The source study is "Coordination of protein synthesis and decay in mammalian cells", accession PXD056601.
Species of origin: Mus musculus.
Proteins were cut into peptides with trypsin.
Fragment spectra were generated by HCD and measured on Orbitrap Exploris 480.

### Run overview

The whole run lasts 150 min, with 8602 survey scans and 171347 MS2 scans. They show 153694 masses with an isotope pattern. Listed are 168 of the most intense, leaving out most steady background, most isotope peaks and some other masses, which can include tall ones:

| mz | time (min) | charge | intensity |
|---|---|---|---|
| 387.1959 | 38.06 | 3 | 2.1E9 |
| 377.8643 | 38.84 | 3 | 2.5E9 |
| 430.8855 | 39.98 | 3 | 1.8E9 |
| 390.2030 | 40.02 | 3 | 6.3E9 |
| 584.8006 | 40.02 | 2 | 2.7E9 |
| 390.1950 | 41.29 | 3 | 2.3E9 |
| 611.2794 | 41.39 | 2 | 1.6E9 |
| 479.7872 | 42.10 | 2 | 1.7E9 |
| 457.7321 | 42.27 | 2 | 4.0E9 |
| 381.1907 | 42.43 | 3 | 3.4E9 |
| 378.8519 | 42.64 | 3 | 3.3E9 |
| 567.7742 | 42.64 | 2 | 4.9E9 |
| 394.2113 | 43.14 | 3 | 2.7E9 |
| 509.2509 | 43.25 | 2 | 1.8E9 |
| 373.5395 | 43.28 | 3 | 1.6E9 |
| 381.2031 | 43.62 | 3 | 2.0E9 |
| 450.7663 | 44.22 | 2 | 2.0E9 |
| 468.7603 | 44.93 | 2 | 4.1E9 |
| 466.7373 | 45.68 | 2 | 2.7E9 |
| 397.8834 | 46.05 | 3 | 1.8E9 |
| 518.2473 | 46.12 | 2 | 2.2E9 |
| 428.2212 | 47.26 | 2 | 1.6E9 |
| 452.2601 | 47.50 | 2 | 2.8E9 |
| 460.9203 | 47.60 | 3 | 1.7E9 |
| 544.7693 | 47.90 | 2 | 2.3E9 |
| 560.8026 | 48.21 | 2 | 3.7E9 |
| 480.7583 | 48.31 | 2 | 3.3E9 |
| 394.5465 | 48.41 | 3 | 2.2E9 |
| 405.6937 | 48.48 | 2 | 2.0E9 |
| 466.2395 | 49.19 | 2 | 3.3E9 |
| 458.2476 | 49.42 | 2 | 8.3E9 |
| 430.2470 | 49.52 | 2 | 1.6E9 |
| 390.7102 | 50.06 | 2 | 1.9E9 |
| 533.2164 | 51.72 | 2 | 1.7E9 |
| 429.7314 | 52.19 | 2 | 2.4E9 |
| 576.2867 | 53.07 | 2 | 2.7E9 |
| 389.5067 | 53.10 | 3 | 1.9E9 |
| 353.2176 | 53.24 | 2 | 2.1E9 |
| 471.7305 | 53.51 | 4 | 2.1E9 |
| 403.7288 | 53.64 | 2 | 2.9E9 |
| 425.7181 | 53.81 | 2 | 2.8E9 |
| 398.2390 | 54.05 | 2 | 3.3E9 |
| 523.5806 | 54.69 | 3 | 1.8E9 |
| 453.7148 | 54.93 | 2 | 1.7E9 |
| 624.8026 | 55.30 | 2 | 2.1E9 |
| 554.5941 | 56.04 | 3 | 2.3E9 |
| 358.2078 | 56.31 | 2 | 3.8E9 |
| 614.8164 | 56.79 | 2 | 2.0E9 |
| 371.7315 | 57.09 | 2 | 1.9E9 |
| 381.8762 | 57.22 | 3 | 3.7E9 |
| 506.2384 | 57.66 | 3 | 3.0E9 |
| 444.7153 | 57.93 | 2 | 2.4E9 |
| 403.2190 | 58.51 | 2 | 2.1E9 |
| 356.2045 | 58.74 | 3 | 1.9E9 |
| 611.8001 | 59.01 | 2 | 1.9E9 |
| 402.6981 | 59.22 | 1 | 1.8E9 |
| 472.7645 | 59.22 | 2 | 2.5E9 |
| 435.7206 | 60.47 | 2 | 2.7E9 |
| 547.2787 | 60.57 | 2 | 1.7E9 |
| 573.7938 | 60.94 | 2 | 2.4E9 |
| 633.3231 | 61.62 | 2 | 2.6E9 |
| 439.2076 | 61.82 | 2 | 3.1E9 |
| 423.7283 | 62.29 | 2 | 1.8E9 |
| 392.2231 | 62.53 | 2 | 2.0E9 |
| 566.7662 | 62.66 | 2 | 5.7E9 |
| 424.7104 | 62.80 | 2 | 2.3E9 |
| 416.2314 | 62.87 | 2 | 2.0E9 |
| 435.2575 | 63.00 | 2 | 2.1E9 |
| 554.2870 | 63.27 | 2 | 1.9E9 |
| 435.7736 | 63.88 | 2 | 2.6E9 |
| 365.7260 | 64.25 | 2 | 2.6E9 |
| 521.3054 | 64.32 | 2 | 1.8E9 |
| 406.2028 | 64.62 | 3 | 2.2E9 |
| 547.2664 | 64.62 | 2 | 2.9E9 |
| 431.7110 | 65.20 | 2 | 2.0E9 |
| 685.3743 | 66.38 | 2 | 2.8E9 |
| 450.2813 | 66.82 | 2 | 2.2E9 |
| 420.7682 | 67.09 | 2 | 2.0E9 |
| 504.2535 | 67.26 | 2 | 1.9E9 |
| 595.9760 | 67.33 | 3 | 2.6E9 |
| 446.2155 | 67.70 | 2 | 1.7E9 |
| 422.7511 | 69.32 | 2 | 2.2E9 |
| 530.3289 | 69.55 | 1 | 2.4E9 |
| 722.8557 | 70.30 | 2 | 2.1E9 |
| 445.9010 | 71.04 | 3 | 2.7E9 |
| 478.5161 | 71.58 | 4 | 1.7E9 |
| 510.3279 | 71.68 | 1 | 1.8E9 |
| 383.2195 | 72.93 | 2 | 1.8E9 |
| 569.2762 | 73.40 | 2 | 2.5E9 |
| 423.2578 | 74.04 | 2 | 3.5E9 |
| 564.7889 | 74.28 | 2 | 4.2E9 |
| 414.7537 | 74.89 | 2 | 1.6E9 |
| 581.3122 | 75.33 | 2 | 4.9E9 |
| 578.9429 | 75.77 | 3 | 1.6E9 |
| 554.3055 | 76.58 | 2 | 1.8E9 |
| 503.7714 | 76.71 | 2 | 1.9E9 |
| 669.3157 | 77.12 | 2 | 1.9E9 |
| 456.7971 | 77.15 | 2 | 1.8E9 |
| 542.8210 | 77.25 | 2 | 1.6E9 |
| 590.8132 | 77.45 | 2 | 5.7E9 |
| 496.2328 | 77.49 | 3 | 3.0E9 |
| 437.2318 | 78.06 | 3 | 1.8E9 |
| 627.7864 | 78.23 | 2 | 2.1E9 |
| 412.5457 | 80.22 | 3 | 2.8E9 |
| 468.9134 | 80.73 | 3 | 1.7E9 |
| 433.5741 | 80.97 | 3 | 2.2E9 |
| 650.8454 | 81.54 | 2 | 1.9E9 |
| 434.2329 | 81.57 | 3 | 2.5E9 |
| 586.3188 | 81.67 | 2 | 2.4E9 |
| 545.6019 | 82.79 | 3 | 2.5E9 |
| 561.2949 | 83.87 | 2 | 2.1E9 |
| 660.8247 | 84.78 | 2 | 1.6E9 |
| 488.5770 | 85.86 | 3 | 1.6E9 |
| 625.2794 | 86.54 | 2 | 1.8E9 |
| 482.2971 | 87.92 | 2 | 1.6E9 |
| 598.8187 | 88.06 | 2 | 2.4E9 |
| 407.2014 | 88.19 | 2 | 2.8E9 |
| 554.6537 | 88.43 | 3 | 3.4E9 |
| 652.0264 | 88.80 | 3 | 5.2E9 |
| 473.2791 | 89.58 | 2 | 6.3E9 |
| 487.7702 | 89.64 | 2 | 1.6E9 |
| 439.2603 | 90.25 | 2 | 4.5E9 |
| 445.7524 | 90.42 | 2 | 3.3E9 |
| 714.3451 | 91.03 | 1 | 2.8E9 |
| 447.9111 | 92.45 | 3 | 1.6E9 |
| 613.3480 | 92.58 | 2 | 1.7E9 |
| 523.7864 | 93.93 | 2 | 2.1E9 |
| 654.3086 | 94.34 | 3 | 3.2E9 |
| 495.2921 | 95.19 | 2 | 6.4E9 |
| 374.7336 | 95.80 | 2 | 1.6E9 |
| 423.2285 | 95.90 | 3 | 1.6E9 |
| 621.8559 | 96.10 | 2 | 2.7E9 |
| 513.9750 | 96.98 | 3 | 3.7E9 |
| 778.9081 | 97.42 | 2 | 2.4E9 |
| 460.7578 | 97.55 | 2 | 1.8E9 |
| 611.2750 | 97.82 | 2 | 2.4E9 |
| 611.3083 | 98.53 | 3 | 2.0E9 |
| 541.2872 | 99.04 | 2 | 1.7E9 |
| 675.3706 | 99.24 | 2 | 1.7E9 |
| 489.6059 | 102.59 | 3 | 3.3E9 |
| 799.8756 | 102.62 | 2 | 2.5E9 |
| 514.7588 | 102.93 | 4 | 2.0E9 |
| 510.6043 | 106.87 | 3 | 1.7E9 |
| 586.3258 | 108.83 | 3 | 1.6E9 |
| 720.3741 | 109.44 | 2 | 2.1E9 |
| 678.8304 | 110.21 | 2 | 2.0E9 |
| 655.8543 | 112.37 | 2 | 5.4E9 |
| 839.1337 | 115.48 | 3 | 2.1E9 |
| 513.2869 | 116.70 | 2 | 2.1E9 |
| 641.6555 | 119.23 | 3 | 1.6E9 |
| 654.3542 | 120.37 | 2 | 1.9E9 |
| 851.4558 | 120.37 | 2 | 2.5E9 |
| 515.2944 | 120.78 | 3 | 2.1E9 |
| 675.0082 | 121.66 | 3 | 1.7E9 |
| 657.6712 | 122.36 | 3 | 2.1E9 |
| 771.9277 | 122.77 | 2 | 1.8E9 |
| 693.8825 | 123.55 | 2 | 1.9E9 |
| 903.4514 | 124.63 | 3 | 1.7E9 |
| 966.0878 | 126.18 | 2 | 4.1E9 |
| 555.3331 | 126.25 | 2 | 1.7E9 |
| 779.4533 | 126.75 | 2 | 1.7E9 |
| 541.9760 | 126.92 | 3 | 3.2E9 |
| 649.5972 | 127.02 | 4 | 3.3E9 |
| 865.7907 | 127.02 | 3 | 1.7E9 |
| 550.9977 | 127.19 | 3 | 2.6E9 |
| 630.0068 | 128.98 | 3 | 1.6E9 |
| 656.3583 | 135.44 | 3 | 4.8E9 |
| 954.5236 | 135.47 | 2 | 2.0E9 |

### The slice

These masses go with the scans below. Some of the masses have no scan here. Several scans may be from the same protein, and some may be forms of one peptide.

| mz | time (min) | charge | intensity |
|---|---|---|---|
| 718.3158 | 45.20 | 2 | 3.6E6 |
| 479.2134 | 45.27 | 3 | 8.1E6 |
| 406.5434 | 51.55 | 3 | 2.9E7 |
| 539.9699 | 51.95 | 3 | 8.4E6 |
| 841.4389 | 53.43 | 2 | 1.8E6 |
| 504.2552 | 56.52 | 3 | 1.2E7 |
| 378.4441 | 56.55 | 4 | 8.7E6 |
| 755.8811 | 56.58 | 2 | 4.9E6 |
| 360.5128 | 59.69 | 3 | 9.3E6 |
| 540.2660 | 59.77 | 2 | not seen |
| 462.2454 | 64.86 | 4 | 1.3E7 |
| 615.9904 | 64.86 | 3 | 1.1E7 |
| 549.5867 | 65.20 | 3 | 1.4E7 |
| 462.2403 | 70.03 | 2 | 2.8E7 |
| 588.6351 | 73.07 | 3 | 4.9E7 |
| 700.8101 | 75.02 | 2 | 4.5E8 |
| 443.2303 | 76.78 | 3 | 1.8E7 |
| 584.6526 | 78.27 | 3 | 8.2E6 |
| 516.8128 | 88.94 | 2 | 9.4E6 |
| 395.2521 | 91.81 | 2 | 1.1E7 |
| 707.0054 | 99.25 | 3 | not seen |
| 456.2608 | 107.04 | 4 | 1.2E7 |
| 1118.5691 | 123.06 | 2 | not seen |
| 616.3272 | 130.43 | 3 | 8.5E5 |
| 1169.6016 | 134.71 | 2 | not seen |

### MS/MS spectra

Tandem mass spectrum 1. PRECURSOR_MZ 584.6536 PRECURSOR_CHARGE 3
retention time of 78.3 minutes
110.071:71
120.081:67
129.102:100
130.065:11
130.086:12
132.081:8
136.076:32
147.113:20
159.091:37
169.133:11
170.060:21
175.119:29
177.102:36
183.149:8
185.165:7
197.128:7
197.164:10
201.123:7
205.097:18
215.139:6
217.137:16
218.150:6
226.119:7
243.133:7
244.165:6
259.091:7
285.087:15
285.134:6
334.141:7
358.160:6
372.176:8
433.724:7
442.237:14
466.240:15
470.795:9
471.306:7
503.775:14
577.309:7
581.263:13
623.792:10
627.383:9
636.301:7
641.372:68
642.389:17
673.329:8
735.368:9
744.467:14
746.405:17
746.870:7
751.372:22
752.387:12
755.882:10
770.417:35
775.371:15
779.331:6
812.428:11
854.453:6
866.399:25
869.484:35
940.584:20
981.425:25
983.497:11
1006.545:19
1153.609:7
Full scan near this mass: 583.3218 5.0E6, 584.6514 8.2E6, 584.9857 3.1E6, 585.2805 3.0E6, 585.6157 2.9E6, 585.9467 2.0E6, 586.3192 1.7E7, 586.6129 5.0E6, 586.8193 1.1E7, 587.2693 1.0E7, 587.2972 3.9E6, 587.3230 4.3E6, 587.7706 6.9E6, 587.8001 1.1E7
Proposed peptide: KIEEVFHVEPQLQR (firm, 99%)
Protein: E3 ubiquitin-protein ligase UHRF1 (Uhrf1, Q8VDF2)
Peak assignments:
  110.071 H immonium
  120.081 F immonium
  175.119 y1
  358.160 int. EEV
  372.176 int. IEE
  433.724 b7-NH3++
  442.237 b7++
  503.775 y8++
  577.309 y9++
  641.372 y5
  746.405 b6
  755.882 y12++
  770.417 y6
  812.428 y13++
  869.484 y7
  1006.545 y8
  1153.609 y9

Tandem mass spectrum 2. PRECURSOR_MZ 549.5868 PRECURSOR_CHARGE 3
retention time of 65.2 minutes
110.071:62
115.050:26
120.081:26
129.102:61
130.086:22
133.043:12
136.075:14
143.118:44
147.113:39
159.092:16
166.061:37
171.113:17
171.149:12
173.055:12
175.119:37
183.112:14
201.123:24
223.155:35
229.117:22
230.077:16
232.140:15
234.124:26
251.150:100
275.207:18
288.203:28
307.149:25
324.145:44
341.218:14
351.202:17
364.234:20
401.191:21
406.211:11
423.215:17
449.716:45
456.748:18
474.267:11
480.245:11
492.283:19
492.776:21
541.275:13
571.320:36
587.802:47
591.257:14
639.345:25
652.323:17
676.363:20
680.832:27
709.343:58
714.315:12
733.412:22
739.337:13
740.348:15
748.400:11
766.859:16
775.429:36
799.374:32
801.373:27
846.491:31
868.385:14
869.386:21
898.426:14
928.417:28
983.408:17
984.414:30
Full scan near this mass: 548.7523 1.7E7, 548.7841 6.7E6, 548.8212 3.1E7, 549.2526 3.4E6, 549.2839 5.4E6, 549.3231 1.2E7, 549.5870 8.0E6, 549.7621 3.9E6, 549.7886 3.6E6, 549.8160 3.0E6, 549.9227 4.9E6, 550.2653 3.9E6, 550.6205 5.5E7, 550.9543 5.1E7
Proposed peptide: GGDGGEGERFNPGELR (firm, 99%)
Protein: Transcription elongation regulator 1 (Tcerg1, Q8CGF7)
Peak assignments:
  115.050 b2
  120.081 F immonium
  175.119 y1
  230.077 b3
  288.203 y2
  474.267 y4
  571.320 y5
  587.802 y10++
  652.323 y11++
  680.832 y12++
  709.343 y13++
  766.859 y14++
Probably mixed in: LDEMQEGFK [z=2] - y1 147.113, b2 229.117, y3 351.202, y4 480.245, y7 868.385, y8 983.408

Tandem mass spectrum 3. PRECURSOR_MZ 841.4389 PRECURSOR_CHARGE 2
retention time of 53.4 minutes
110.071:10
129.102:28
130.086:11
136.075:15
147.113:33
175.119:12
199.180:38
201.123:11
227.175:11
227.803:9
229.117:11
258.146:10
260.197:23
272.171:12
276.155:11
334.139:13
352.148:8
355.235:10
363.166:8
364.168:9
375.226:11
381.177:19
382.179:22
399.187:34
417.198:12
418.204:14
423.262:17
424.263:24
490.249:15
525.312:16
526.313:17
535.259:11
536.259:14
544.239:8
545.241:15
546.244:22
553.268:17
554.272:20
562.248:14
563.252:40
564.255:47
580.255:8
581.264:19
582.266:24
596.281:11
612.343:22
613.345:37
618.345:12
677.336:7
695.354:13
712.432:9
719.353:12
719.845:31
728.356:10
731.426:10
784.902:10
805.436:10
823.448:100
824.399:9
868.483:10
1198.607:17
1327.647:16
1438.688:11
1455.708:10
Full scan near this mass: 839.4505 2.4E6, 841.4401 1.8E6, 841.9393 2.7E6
Proposed peptide: LIQESDQHLKDVEK (firm, 99%)
Protein: Transcription elongation regulator 1 (Tcerg1, Q8CGF7)
Peak assignments:
  110.071 H immonium
  129.102 y1-H2O
  130.086 y1-NH3
  147.113 y1
  199.180 a2
  227.175 b2
  258.146 y2-H2O
  276.155 y2
  355.235 b3
  375.226 y3
  490.249 y4
  618.345 y5
  695.354 b12-NH3++
  719.353 y12-H2O++
  719.845 y12-NH3++
  728.356 y12++
  731.426 y6
  784.902 y13++
  868.483 y7
  1198.607 y10
  1327.647 y11
  1438.688 y12-NH3
  1455.708 y12

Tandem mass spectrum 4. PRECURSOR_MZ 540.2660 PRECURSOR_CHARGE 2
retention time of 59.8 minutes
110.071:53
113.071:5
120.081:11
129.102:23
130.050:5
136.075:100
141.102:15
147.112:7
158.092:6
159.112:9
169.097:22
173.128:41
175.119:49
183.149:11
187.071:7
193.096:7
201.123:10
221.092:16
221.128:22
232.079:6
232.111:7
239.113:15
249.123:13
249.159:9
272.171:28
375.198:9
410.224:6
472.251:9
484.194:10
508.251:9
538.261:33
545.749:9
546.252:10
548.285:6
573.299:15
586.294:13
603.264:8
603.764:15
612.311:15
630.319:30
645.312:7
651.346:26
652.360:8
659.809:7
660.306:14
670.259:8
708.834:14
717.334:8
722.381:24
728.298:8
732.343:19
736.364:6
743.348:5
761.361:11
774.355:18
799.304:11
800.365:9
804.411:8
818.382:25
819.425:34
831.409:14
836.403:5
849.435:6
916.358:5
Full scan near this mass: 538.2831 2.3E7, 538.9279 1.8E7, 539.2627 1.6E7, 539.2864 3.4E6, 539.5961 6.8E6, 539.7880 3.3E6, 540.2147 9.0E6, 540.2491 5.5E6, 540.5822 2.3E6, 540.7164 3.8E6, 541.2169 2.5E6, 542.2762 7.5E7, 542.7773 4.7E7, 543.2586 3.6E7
Proposed peptide: TFVSHFEGR (firm, 99%)
Protein: N-acetylglucosamine-1-phosphodiester alpha-N-acetylglucosaminidase (Nagpa, Q8BJ48)
Peak assignments:
  110.071 H immonium
  120.081 F immonium
  158.092 y1-NH3
  175.119 y1
  221.128 a2
  249.123 b2
  508.251 y4
  645.312 y5
  732.343 y6
  831.409 y7

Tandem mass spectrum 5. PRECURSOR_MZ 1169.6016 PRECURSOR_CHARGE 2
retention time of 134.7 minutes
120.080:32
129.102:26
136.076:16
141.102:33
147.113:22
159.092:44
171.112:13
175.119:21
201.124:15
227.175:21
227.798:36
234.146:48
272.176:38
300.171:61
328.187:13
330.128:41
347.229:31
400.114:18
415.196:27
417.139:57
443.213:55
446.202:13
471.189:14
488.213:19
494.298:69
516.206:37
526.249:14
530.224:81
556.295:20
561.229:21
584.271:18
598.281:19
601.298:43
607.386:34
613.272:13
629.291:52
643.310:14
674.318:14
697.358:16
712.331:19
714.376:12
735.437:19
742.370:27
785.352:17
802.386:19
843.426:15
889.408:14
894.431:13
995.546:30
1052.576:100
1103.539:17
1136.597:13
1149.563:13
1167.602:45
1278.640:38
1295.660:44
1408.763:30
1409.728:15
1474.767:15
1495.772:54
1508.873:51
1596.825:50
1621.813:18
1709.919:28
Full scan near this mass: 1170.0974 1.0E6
Proposed peptide: LWDDVLTSLQDGPYQIFLSK (firm, 99%)
Protein: E3 ubiquitin-protein ligase UHRF1 (Uhrf1, Q8VDF2)
Peak assignments:
  120.080 F immonium
  129.102 y1-H2O
  136.076 Y immonium
  147.113 y1
  159.092 W immonium
  201.124 int. SL
  234.146 y2
  272.176 a2
  300.171 b2
  328.187 int. DVL
  330.128 int. DDV
  347.229 y3
  415.196 b3
  417.139 int. WDD
  443.213 int. DDVL
  446.202 int. GPYQ
  494.298 y4
  516.206 int. WDDV
  530.224 b4
  601.298 a5
  607.386 y5
  629.291 b5
  735.437 y6
  742.370 b6
  843.426 b7
  995.546 y8
  1052.576 y9
  1167.602 y10
  1278.640 y11-NH3
  1295.660 y11
  1408.763 y12
  1495.772 y13
  1596.825 y14
  1709.919 y15

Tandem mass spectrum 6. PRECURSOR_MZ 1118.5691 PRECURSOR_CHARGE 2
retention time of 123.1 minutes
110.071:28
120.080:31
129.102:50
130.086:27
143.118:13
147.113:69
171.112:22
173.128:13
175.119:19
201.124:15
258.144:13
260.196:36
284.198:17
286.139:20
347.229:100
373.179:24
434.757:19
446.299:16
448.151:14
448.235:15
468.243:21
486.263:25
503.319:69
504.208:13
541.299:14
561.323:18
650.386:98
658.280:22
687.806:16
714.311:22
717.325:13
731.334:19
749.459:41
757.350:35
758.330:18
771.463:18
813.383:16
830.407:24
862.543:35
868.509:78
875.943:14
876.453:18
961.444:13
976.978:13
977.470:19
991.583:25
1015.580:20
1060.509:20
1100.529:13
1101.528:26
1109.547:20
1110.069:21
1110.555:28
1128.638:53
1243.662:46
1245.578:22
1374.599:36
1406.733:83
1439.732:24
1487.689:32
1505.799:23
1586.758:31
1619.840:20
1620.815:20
Proposed peptide: LGLSDMNVYDHELVFGVSLK (firm, 99%)
Protein: Bleomycin hydrolase (Blmh, Q8R016)
Peak assignments:
  110.071 H immonium
  120.080 F immonium
  129.102 y1-H2O
  130.086 y1-NH3
  143.118 a2
  147.113 y1
  171.112 b2
  173.128 int. LS-CO
  201.124 int. LS
  258.144 int. GLS
  260.196 y2
  284.198 b3
  347.229 y3
  446.299 y4
  448.151 int. SDMN
  468.243 b5-H2O
  486.263 b5
  503.319 y5
  650.386 y6
  687.806 b12++
  714.311 b7-NH3
  731.334 b7
  749.459 y7
  813.383 b8-NH3
  830.407 b8
  862.543 y8
  875.943 y15++
  876.453 y15++ 13C
  976.978 y17++
  991.583 y9
  1109.547 precursor-H2O++
  1110.069 precursor-NH3++
  1128.638 y10
  1243.662 y11
  1374.599 b12
  1406.733 y12
  1487.689 b13
  1505.799 y13
  1586.758 b14
  1619.840 y14

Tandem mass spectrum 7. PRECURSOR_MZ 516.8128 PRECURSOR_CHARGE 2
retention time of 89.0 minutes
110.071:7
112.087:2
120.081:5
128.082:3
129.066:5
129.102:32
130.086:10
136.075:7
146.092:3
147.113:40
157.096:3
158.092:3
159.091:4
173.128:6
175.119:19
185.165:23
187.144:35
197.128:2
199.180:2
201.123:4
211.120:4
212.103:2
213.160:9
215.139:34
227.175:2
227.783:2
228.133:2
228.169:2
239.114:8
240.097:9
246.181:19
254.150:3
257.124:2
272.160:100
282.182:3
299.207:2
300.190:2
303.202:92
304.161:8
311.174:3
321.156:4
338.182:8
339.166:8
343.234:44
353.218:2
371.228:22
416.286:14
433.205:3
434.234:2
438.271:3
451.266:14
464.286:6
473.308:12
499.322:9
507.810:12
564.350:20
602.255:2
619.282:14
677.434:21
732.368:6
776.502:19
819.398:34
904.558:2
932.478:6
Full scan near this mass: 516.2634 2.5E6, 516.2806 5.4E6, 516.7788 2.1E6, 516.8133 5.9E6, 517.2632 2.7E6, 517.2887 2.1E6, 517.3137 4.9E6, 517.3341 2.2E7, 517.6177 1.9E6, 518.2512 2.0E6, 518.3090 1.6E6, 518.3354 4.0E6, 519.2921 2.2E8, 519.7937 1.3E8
Proposed peptide: QQVLLLYR (firm, 99%)
Protein: LYR motif-containing protein 2 (Lyrm2, Q8R033)
Peak assignments:
  112.087 R-NH3 immonium
  136.075 Y immonium
  158.092 y1-NH3
  175.119 y1
  239.114 b2-H2O
  240.097 b2-NH3
  257.124 b2
  321.156 y2-NH3
  338.182 y2
  339.166 b3-NH3
  451.266 y3
  507.810 precursor-H2O++
  564.350 y4
  677.434 y5
  776.502 y6
  904.558 y7

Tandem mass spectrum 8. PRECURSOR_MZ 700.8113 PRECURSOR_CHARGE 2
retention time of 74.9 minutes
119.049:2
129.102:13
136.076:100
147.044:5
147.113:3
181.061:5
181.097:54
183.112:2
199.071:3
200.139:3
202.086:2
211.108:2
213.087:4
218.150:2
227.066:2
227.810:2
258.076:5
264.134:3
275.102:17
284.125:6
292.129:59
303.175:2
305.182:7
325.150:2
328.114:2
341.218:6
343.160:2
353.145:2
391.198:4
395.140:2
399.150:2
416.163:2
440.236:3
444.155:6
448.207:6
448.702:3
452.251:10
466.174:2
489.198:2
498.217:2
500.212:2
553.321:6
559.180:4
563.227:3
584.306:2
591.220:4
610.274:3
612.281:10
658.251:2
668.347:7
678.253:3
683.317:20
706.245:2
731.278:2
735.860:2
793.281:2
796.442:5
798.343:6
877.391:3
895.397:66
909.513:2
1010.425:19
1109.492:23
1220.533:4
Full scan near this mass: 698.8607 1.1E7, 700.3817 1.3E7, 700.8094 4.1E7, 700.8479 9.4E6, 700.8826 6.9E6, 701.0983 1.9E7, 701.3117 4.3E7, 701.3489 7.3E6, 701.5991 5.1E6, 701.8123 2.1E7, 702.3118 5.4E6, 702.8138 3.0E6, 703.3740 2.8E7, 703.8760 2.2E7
Proposed peptide: YQVDPDAC(cam)FSAK (firm, 99%)
Protein: Non-selective voltage-gated ion channel VDAC1 (Vdac1, Q60932)
Peak assignments:
  129.102 y1-H2O
  136.076 Y immonium
  147.113 y1
  200.139 y2-H2O
  213.087 int. DP
  218.150 y2
  264.134 a2
  275.102 b2-NH3
  284.125 int. PDA
  292.129 b2
  305.182 y3
  328.114 int. DPD
  343.160 int. QVD
  391.198 b3
  395.140 int. C(cam)FS
  399.150 int. DPDA
  444.155 int. PDAC(cam)
  448.207 y8++
  452.251 y4
  466.174 int. AC(cam)FS
  489.198 b4-NH3
  591.220 int. PDAC(cam)F
  610.274 y11-H2O++
  612.281 y5
  678.253 int. PDAC(cam)FS
  683.317 y6
  798.343 y7
  877.391 y8-H2O
  895.397 y8
  1010.425 y9
  1109.492 y10
  1220.533 y11-NH3
Probably mixed in: EDESIRPFKVETSDEEIKDLHQR [z=4] - y2 303.175, y3 440.236, y4 553.321, y5 668.347, y6 796.442

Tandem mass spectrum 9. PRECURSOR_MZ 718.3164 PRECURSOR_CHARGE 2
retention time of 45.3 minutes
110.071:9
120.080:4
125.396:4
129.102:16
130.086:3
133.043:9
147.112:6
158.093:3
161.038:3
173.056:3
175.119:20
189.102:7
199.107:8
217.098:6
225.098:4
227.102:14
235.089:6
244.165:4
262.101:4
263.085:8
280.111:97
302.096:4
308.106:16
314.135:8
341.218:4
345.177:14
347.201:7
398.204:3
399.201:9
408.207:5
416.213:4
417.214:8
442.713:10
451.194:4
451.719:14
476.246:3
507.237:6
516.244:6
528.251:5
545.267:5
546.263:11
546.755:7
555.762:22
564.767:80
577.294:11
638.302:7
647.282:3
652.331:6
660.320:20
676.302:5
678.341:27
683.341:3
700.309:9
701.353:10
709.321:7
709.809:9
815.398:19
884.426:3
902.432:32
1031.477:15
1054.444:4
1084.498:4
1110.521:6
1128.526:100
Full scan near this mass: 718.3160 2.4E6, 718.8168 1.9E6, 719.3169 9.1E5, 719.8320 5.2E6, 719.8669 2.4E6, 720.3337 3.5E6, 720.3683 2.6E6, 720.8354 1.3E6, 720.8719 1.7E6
Proposed peptide: C(cam)FPESHTTEATR (firm, 99%)
Protein: Bleomycin hydrolase (Blmh, Q8R016)
Peak assignments:
  110.071 H immonium
  120.080 F immonium
  133.043 a1
  158.093 y1-NH3
  175.119 y1
  199.107 int. PE-CO
  225.098 int. SH
  227.102 int. PE
  280.111 a2
  308.106 b2
  314.135 int. PES
  347.201 y3
  399.201 y7-H2O++
  408.207 y7++
  442.713 y8-H2O++
  451.194 int. PESH
  451.719 y8++
  476.246 y4
  507.237 y9-H2O++
  516.244 y9++
  555.762 y10-H2O++
  564.767 y10++
  577.294 y5
  638.302 y11++
  678.341 y6
  709.809 precursor-NH3++
  815.398 y7
  884.426 y8-H2O
  902.432 y8
  1031.477 y9
  1110.521 y10-H2O
  1128.526 y10

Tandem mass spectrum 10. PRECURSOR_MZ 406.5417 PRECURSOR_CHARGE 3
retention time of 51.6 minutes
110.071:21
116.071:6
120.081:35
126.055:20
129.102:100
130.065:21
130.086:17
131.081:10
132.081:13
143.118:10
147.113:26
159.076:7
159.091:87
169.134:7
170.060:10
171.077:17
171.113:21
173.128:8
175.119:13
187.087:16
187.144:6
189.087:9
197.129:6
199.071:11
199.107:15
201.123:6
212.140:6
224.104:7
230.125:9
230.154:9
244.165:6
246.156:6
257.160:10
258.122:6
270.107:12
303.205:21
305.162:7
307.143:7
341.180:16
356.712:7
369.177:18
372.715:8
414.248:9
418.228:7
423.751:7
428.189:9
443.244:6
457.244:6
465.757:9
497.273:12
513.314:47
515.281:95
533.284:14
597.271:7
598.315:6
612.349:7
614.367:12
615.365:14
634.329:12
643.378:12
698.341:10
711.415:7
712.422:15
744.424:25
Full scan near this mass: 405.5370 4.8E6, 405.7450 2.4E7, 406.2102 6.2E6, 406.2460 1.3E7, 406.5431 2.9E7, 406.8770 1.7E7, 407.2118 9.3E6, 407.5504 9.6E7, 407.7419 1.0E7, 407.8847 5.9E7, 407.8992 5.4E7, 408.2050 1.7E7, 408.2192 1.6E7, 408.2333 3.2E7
Proposed peptide: ESAWTKPDGVK (firm, 99%)
Protein: Transcription elongation regulator 1 (Tcerg1, Q8CGF7)
Peak assignments:
  129.102 y1-H2O
  130.086 y1-NH3
  147.113 y1
  159.091 W immonium
  189.087 a2
  199.071 b2-H2O
  270.107 b3-H2O
  303.205 y3
  341.180 int. KPD
  369.177 int. PDGV
  372.715 y7++
  418.228 y4
  457.244 y8-NH3++
  465.757 y8++
  497.273 y5-H2O
  515.281 y5
  643.378 y6
  744.424 y7

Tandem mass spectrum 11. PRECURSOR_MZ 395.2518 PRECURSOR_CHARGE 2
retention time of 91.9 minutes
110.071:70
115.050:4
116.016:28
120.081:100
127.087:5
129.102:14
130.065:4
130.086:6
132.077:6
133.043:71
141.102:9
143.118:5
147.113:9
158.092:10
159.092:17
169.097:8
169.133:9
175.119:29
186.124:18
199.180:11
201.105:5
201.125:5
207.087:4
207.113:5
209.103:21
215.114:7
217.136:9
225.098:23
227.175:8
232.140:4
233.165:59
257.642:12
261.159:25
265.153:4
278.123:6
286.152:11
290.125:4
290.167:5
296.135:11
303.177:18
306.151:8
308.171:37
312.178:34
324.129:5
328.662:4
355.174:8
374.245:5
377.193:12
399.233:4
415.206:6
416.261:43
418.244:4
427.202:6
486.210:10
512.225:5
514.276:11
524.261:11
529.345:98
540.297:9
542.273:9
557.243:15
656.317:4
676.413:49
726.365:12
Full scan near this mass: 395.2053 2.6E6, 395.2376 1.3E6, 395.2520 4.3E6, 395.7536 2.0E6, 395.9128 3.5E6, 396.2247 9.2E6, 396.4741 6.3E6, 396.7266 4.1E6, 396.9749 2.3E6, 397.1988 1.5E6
Proposed peptide: IFLLAGR (good, 90%)
Protein: Tubby-related protein 3 (Tulp3, O88413)
Peak assignments:
  120.081 F immonium
  158.092 y1-NH3
  175.119 y1
  199.180 int. LL-CO
  215.114 y2-NH3
  227.175 int. LL
  232.140 y2
  233.165 a2
  261.159 b2
  286.152 y3-NH3
  303.177 y3
  374.245 b3
  399.233 y4-NH3
  416.261 y4
  529.345 y5
  676.413 y6

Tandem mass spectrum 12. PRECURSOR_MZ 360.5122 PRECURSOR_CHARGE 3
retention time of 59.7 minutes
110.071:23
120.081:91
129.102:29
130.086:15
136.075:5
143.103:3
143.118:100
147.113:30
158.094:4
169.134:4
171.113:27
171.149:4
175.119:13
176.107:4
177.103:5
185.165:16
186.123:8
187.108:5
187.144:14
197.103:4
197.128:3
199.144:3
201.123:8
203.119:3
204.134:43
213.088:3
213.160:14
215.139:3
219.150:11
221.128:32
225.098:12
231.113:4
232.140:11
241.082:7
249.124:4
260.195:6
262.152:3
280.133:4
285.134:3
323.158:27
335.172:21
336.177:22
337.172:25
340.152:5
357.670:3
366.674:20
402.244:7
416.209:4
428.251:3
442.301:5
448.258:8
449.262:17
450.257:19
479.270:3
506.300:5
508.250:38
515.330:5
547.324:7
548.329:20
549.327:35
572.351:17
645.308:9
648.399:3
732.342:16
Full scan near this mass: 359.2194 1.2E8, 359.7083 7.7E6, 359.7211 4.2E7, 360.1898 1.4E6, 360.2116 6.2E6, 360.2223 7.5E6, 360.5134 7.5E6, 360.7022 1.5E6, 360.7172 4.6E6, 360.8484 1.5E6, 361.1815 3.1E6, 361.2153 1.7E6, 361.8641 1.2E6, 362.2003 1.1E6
The same neutral mass as scan 4, in a different charge state and at about the same time. Shared peaks include that scan's b2, y1, y4, y5 and y6.
Proposed peptide: TFVSHFEGR (firm, 99%)
Protein: N-acetylglucosamine-1-phosphodiester alpha-N-acetylglucosaminidase (Nagpa, Q8BJ48)
Peak assignments:
  110.071 H immonium
  120.081 F immonium
  158.094 y1-NH3
  175.119 y1
  221.128 a2
  231.113 b2-H2O
  232.140 y2
  249.124 b2
  323.158 y5++
  357.670 y6-H2O++
  366.674 y6++
  416.209 y7++
  508.250 y4
  645.308 y5
  732.342 y6

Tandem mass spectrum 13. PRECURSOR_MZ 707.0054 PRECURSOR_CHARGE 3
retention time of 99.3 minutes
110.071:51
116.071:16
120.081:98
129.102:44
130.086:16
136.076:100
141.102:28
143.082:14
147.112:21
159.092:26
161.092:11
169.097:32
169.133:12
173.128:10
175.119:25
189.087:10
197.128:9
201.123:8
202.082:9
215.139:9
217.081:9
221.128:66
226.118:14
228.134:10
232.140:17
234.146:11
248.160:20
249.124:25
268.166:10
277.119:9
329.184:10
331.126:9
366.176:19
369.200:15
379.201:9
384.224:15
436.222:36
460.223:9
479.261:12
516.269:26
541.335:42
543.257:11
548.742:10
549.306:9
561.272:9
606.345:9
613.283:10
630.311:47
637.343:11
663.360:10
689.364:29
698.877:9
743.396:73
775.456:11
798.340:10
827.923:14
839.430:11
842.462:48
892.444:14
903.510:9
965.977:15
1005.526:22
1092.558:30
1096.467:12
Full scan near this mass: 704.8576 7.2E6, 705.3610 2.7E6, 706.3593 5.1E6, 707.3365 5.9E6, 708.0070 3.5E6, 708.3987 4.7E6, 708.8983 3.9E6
Proposed peptide: APVWNDDTQSYVLNFHGR (firm, 99%)
Protein: Tubby-related protein 3 (Tulp3, O88413)
Peak assignments:
  110.071 H immonium
  120.081 F immonium
  136.076 Y immonium
  141.102 a2
  159.092 W immonium
  169.097 b2
  169.133 int. PV-CO
  175.119 y1
  189.087 int. DT-CO
  197.128 int. PV
  217.081 int. DT
  228.134 int. LN
  232.140 y2
  268.166 b3
  369.200 y3
  516.269 y4
  613.283 y5-NH3
  630.311 y5
  743.396 y6
  798.340 b7
  842.462 y7
  1005.526 y8
  1092.558 y9
  1096.467 b10-H2O

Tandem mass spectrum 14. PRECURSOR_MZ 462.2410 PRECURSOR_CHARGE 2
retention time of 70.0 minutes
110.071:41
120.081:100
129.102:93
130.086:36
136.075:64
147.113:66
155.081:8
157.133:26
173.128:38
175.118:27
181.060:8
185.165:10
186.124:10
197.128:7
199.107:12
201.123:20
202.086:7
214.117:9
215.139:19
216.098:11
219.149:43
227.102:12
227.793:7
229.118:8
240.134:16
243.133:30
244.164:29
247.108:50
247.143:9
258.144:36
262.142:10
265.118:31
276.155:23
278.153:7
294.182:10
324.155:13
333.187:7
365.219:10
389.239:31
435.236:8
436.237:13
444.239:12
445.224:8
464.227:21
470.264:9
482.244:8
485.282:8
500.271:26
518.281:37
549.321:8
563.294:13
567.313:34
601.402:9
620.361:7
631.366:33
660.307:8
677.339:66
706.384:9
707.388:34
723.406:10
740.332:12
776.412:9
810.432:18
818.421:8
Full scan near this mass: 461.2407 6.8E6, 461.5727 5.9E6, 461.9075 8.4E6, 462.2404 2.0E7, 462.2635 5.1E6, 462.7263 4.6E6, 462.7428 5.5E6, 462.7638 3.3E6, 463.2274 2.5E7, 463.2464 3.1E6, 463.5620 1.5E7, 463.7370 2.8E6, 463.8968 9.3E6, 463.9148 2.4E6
Proposed peptide: FVNVMSAR (good, 95%)
Protein: N-acetylglucosamine-1-phosphodiester alpha-N-acetylglucosaminidase (Nagpa, Q8BJ48)
Peak assignments:
  120.081 F immonium
  175.118 y1
  219.149 a2
  247.143 b2
  333.187 y3
  464.227 y4
  563.294 y5
  677.339 y6
  776.412 y7

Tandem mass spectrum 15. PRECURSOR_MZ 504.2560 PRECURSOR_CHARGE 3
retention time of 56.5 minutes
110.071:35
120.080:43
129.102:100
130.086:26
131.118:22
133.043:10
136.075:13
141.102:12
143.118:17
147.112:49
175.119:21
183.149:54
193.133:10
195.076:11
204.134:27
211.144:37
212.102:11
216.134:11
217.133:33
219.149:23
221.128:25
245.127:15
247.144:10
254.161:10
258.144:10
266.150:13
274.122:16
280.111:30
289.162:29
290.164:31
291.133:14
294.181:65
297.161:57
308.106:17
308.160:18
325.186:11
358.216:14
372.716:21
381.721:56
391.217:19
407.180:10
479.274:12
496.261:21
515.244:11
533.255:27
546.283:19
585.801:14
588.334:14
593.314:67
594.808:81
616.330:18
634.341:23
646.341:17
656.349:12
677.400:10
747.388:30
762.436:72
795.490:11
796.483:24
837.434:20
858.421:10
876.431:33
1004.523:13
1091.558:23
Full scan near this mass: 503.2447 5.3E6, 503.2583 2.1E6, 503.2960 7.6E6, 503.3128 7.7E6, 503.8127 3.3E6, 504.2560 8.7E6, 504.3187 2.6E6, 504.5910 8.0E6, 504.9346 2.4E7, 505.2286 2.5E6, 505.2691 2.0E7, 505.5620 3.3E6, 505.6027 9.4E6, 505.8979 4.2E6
Proposed peptide: IC(cam)FVNDPRPQHK (good, 90%)
Protein: Bleomycin hydrolase (Blmh, Q8R016)
Peak assignments:
  110.071 H immonium
  120.080 F immonium
  129.102 y1-H2O
  130.086 y1-NH3
  133.043 C(cam) immonium
  147.112 y1
  274.122 b2
  381.721 y6++
  496.261 y8++
  762.436 y6

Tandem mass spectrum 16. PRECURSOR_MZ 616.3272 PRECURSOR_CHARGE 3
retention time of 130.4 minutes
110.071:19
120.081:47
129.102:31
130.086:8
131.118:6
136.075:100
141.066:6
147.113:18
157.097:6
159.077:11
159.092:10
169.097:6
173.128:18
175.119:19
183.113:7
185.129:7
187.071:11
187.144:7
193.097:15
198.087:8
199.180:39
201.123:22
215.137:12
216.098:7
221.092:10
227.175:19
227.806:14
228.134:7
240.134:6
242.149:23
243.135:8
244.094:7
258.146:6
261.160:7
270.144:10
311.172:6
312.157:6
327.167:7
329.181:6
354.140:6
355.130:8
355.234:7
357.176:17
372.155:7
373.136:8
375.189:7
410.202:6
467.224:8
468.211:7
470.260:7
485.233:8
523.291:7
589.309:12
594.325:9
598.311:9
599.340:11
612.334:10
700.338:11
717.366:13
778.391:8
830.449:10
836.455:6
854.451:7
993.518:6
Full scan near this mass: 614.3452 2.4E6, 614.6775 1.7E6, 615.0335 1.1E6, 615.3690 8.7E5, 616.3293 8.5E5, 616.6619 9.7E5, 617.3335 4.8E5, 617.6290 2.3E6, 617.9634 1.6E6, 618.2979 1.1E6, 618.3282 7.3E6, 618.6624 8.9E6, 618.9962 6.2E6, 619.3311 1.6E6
Proposed peptide: PSAATLALEYLQGWAQK (good, 90%)
Protein: Cholesin (Chlsn, Q9CXL3)
Peak assignments:
  129.102 y1-H2O
  130.086 y1-NH3
  136.075 Y immonium
  147.113 y1
  157.097 a2
  159.092 W immonium
  228.134 a3
  258.146 y2-NH3
  327.167 b4
  329.181 y3-NH3
  410.202 b5-H2O
  523.291 b6-H2O
  589.309 y5
  594.325 b7-H2O
  612.334 b7
  700.338 y6-NH3
  717.366 y6
  830.449 y7
  836.455 b9-H2O
  854.451 b9
  993.518 y8

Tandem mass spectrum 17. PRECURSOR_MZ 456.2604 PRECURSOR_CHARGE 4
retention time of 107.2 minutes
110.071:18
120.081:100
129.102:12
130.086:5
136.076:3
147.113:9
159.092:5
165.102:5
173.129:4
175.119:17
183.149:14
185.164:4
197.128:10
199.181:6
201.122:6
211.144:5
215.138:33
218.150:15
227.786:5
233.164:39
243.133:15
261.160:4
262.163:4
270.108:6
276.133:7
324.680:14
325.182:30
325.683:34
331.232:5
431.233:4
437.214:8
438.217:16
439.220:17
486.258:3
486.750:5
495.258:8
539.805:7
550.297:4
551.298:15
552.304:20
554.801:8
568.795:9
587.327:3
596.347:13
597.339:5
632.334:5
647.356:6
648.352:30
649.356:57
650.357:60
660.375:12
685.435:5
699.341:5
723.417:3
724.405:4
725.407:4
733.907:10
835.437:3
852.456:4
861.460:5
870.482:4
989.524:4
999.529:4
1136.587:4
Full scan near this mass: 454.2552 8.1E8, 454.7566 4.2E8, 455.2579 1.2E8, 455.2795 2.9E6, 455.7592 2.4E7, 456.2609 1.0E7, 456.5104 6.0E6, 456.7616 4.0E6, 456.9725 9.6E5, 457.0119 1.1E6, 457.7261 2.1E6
Proposed peptide: IELFQILRPDEHIAK (firm, 99%)
Protein: Transforming growth factor beta-3 proprotein (Tgfb3, P17125)
Peak assignments:
  110.071 H immonium
  120.081 F immonium
  129.102 y1-H2O
  130.086 y1-NH3
  147.113 y1
  201.122 y2-NH3
  215.138 a2
  218.150 y2
  243.133 b2
  331.232 y3
  539.805 y9++
  596.347 y10++
  597.339 y5
  660.375 y11++
  733.907 y12++

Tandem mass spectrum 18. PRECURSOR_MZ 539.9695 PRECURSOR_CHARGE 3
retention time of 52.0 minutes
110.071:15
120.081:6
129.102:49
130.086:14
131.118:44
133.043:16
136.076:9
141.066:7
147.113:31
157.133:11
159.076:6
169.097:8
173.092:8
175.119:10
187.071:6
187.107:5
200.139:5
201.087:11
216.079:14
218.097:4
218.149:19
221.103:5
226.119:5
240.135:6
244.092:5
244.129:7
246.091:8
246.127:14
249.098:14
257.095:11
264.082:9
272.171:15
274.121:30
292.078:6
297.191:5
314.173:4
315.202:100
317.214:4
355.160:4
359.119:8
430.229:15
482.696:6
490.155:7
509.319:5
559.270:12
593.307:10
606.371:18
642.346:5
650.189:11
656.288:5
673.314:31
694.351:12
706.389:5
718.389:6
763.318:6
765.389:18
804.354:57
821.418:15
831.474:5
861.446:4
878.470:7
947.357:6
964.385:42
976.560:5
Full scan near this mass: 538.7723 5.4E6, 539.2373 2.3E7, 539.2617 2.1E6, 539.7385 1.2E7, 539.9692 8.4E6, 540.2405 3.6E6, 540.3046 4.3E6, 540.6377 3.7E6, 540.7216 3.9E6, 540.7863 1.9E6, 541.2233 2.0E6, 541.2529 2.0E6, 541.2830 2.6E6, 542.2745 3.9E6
Proposed peptide: ADVDKIIQEPPHKK (good, 90%)
Protein: Transcription elongation regulator 1 (Tcerg1, Q8CGF7)
Peak assignments:
  110.071 H immonium
  129.102 y1-H2O
  130.086 y1-NH3
  147.113 y1
  159.076 a2
  187.071 b2
  509.319 y4
  606.371 y5
  642.346 b6
  718.389 y6-NH3
  976.560 y8
Probably mixed in: IC(cam)MNEDPAK [z=2] - y2 218.149, b2 274.121, y3 315.202, y4 430.229, y5 559.270, y6 673.314, y7 804.354, y8 964.385

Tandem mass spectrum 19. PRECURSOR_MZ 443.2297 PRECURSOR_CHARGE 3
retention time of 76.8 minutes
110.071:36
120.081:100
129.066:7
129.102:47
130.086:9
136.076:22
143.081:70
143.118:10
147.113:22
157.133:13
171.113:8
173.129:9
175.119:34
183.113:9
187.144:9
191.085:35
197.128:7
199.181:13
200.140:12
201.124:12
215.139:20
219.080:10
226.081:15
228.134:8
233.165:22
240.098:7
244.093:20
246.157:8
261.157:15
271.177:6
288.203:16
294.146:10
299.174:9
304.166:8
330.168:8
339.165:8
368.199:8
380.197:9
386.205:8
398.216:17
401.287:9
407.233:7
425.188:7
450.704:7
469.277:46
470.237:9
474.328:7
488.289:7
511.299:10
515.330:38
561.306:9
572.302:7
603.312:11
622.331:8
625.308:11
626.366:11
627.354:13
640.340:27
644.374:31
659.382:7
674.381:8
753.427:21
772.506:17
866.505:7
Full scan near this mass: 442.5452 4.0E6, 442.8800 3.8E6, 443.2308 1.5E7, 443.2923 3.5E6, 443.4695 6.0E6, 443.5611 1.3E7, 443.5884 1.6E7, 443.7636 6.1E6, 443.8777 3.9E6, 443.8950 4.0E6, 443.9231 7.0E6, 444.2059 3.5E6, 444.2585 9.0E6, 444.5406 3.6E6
Proposed peptide: SMENLIELHNK (good, 90%)
Protein: Tubby-related protein 3 (Tulp3, O88413)
Peak assignments:
  110.071 H immonium
  129.102 y1-H2O
  130.086 y1-NH3
  147.113 y1
  191.085 a2
  219.080 b2
  261.157 y2
  398.216 y3
  511.299 y4
  622.331 y5-H2O
  640.340 y5
  753.427 y6
  866.505 y7

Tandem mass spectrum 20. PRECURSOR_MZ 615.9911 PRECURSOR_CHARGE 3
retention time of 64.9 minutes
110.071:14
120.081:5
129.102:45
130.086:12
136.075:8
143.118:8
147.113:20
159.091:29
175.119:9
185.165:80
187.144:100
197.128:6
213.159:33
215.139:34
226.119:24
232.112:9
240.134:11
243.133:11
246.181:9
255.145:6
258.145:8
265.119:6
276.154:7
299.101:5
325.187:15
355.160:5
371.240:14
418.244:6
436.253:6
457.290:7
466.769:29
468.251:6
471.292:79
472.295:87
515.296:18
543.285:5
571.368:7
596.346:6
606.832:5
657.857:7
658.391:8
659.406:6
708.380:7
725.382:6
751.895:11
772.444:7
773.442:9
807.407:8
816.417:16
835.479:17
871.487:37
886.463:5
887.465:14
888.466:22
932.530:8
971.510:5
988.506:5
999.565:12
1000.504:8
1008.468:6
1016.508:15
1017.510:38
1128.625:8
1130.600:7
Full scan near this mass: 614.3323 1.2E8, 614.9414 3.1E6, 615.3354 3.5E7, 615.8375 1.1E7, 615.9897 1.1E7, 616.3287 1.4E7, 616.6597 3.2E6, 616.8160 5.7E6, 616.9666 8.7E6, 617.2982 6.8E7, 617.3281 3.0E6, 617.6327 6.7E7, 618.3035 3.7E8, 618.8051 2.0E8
Proposed peptide: TLESTWEKPQELKEK (firm, 99%)
Protein: Transcription elongation regulator 1 (Tcerg1, Q8CGF7)
Peak assignments:
  129.102 y1-H2O
  130.086 y1-NH3
  147.113 y1
  159.091 W immonium
  187.144 a2
  197.128 b2-H2O
  215.139 b2
  258.145 y2-H2O
  276.154 y2
  355.160 int. PQE
  657.857 y10++
  708.380 y11++
  725.382 int. PQELKE
  751.895 y12++
  807.407 y13-H2O++
  816.417 y13++
  871.487 y7
  1128.625 y9

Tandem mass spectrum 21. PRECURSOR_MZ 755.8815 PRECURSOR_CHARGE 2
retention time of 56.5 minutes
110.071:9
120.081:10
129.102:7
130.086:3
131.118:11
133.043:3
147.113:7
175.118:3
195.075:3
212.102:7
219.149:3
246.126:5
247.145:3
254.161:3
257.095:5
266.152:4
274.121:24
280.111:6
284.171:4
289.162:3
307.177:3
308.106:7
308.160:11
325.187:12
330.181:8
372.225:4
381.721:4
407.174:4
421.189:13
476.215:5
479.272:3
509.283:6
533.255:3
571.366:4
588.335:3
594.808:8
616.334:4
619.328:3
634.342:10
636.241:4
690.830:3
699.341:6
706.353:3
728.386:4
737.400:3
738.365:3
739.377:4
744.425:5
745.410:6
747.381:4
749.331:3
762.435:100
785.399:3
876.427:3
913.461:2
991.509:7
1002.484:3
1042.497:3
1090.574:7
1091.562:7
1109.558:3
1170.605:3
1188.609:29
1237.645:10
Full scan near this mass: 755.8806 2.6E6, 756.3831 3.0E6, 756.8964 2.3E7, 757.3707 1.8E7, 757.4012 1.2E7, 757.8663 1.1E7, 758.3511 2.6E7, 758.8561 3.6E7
The same neutral mass as scan 15, at another charge and at about the same time. Shared peaks include scan 15's b2, y1, y6 and y6++.
Proposed peptide: IC(cam)FVNDPRPQHK (firm, 99%)
Protein: Bleomycin hydrolase (Blmh, Q8R016)
Peak assignments:
  110.071 H immonium
  120.081 F immonium
  129.102 y1-H2O
  130.086 y1-NH3
  133.043 C(cam) immonium
  147.113 y1
  219.149 int. FV-CO
  246.126 a2
  247.145 int. FV
  254.161 int. PR
  274.121 b2
  280.111 int. C(cam)F-CO
  284.171 y2
  308.106 int. C(cam)F
  381.721 y6++
  407.174 int. C(cam)FV
  421.189 b3
  476.215 int. FVND
  479.272 int. PRPQ
  509.283 y4
  616.334 int. PRPQH
  619.328 y10++
  690.830 y11-NH3++
  699.341 y11++
  745.410 y6-NH3
  749.331 b6
  762.435 y6
  991.509 y8
  1002.484 b8
  1090.574 y9
  1237.645 y10

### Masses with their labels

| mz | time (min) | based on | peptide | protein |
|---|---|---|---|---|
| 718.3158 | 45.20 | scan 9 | C(cam)FPESHTTEATR | Blmh |
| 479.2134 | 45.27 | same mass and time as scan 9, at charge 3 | C(cam)FPESHTTEATR | Blmh |
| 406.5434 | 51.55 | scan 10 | ESAWTKPDGVK | Tcerg1 |
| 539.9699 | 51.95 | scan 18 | ADVDKIIQEPPHKK | Tcerg1 |
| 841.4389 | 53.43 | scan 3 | LIQESDQHLKDVEK | Tcerg1 |
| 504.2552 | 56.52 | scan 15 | IC(cam)FVNDPRPQHK | Blmh |
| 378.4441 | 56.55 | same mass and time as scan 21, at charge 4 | IC(cam)FVNDPRPQHK | Blmh |
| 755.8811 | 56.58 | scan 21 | IC(cam)FVNDPRPQHK | Blmh |
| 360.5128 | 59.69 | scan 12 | TFVSHFEGR | Nagpa |
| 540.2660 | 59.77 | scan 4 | TFVSHFEGR | Nagpa |
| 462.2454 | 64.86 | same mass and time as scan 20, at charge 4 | TLESTWEKPQELKEK | Tcerg1 |
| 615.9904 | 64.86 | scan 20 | TLESTWEKPQELKEK | Tcerg1 |
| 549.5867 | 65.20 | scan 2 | GGDGGEGERFNPGELR | Tcerg1 |
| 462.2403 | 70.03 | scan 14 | FVNVMSAR | Nagpa |
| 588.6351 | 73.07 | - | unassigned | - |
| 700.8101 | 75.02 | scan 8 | YQVDPDAC(cam)FSAK | Vdac1 |
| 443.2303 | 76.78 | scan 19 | SMENLIELHNK | Tulp3 |
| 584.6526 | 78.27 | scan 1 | KIEEVFHVEPQLQR | Uhrf1 |
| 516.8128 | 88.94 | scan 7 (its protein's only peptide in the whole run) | QQVLLLYR | Lyrm2 (rests on one peptide) |
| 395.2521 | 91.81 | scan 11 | IFLLAGR | Tulp3 |
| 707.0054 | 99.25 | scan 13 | APVWNDDTQSYVLNFHGR | Tulp3 |
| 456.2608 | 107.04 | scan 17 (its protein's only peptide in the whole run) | IELFQILRPDEHIAK | Tgfb3 (rests on one peptide) |
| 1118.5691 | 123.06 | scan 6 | LGLSDMNVYDHELVFGVSLK | Blmh |
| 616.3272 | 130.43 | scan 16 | PSAATLALEYLQGWAQK | Chlsn |
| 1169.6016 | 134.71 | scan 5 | LWDDVLTSLQDGPYQIFLSK | Uhrf1 |

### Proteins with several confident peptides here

- Scans 1 and 5: 2 peptides of E3 ubiquitin-protein ligase UHRF1 (Uhrf1, Q8VDF2). These scans cover residues 31-44 and 687-706 of its 782 residues.
- Scans 2, 3, 10, 18 and 20: 5 peptides of Transcription elongation regulator 1 (Tcerg1, Q8CGF7). These scans cover residues 5-20, 156-166, 454-468, 568-581 and 1038-1051 of its 1100 residues.
- Scans 4, 12 and 14: 2 peptides of N-acetylglucosamine-1-phosphodiester alpha-N-acetylglucosaminidase (Nagpa, Q8BJ48). These scans cover residues 81-89 and 234-241 of its 517 residues.
- Scans 6, 9, 15 and 21: 3 peptides of Bleomycin hydrolase (Blmh, Q8R016). These scans cover residues 164-175, 268-279 and 336-355 of its 455 residues.
- Scans 11, 13 and 19: 3 peptides of Tubby-related protein 3 (Tulp3, O88413). These scans cover residues 251-257 and 372-400 of its 460 residues.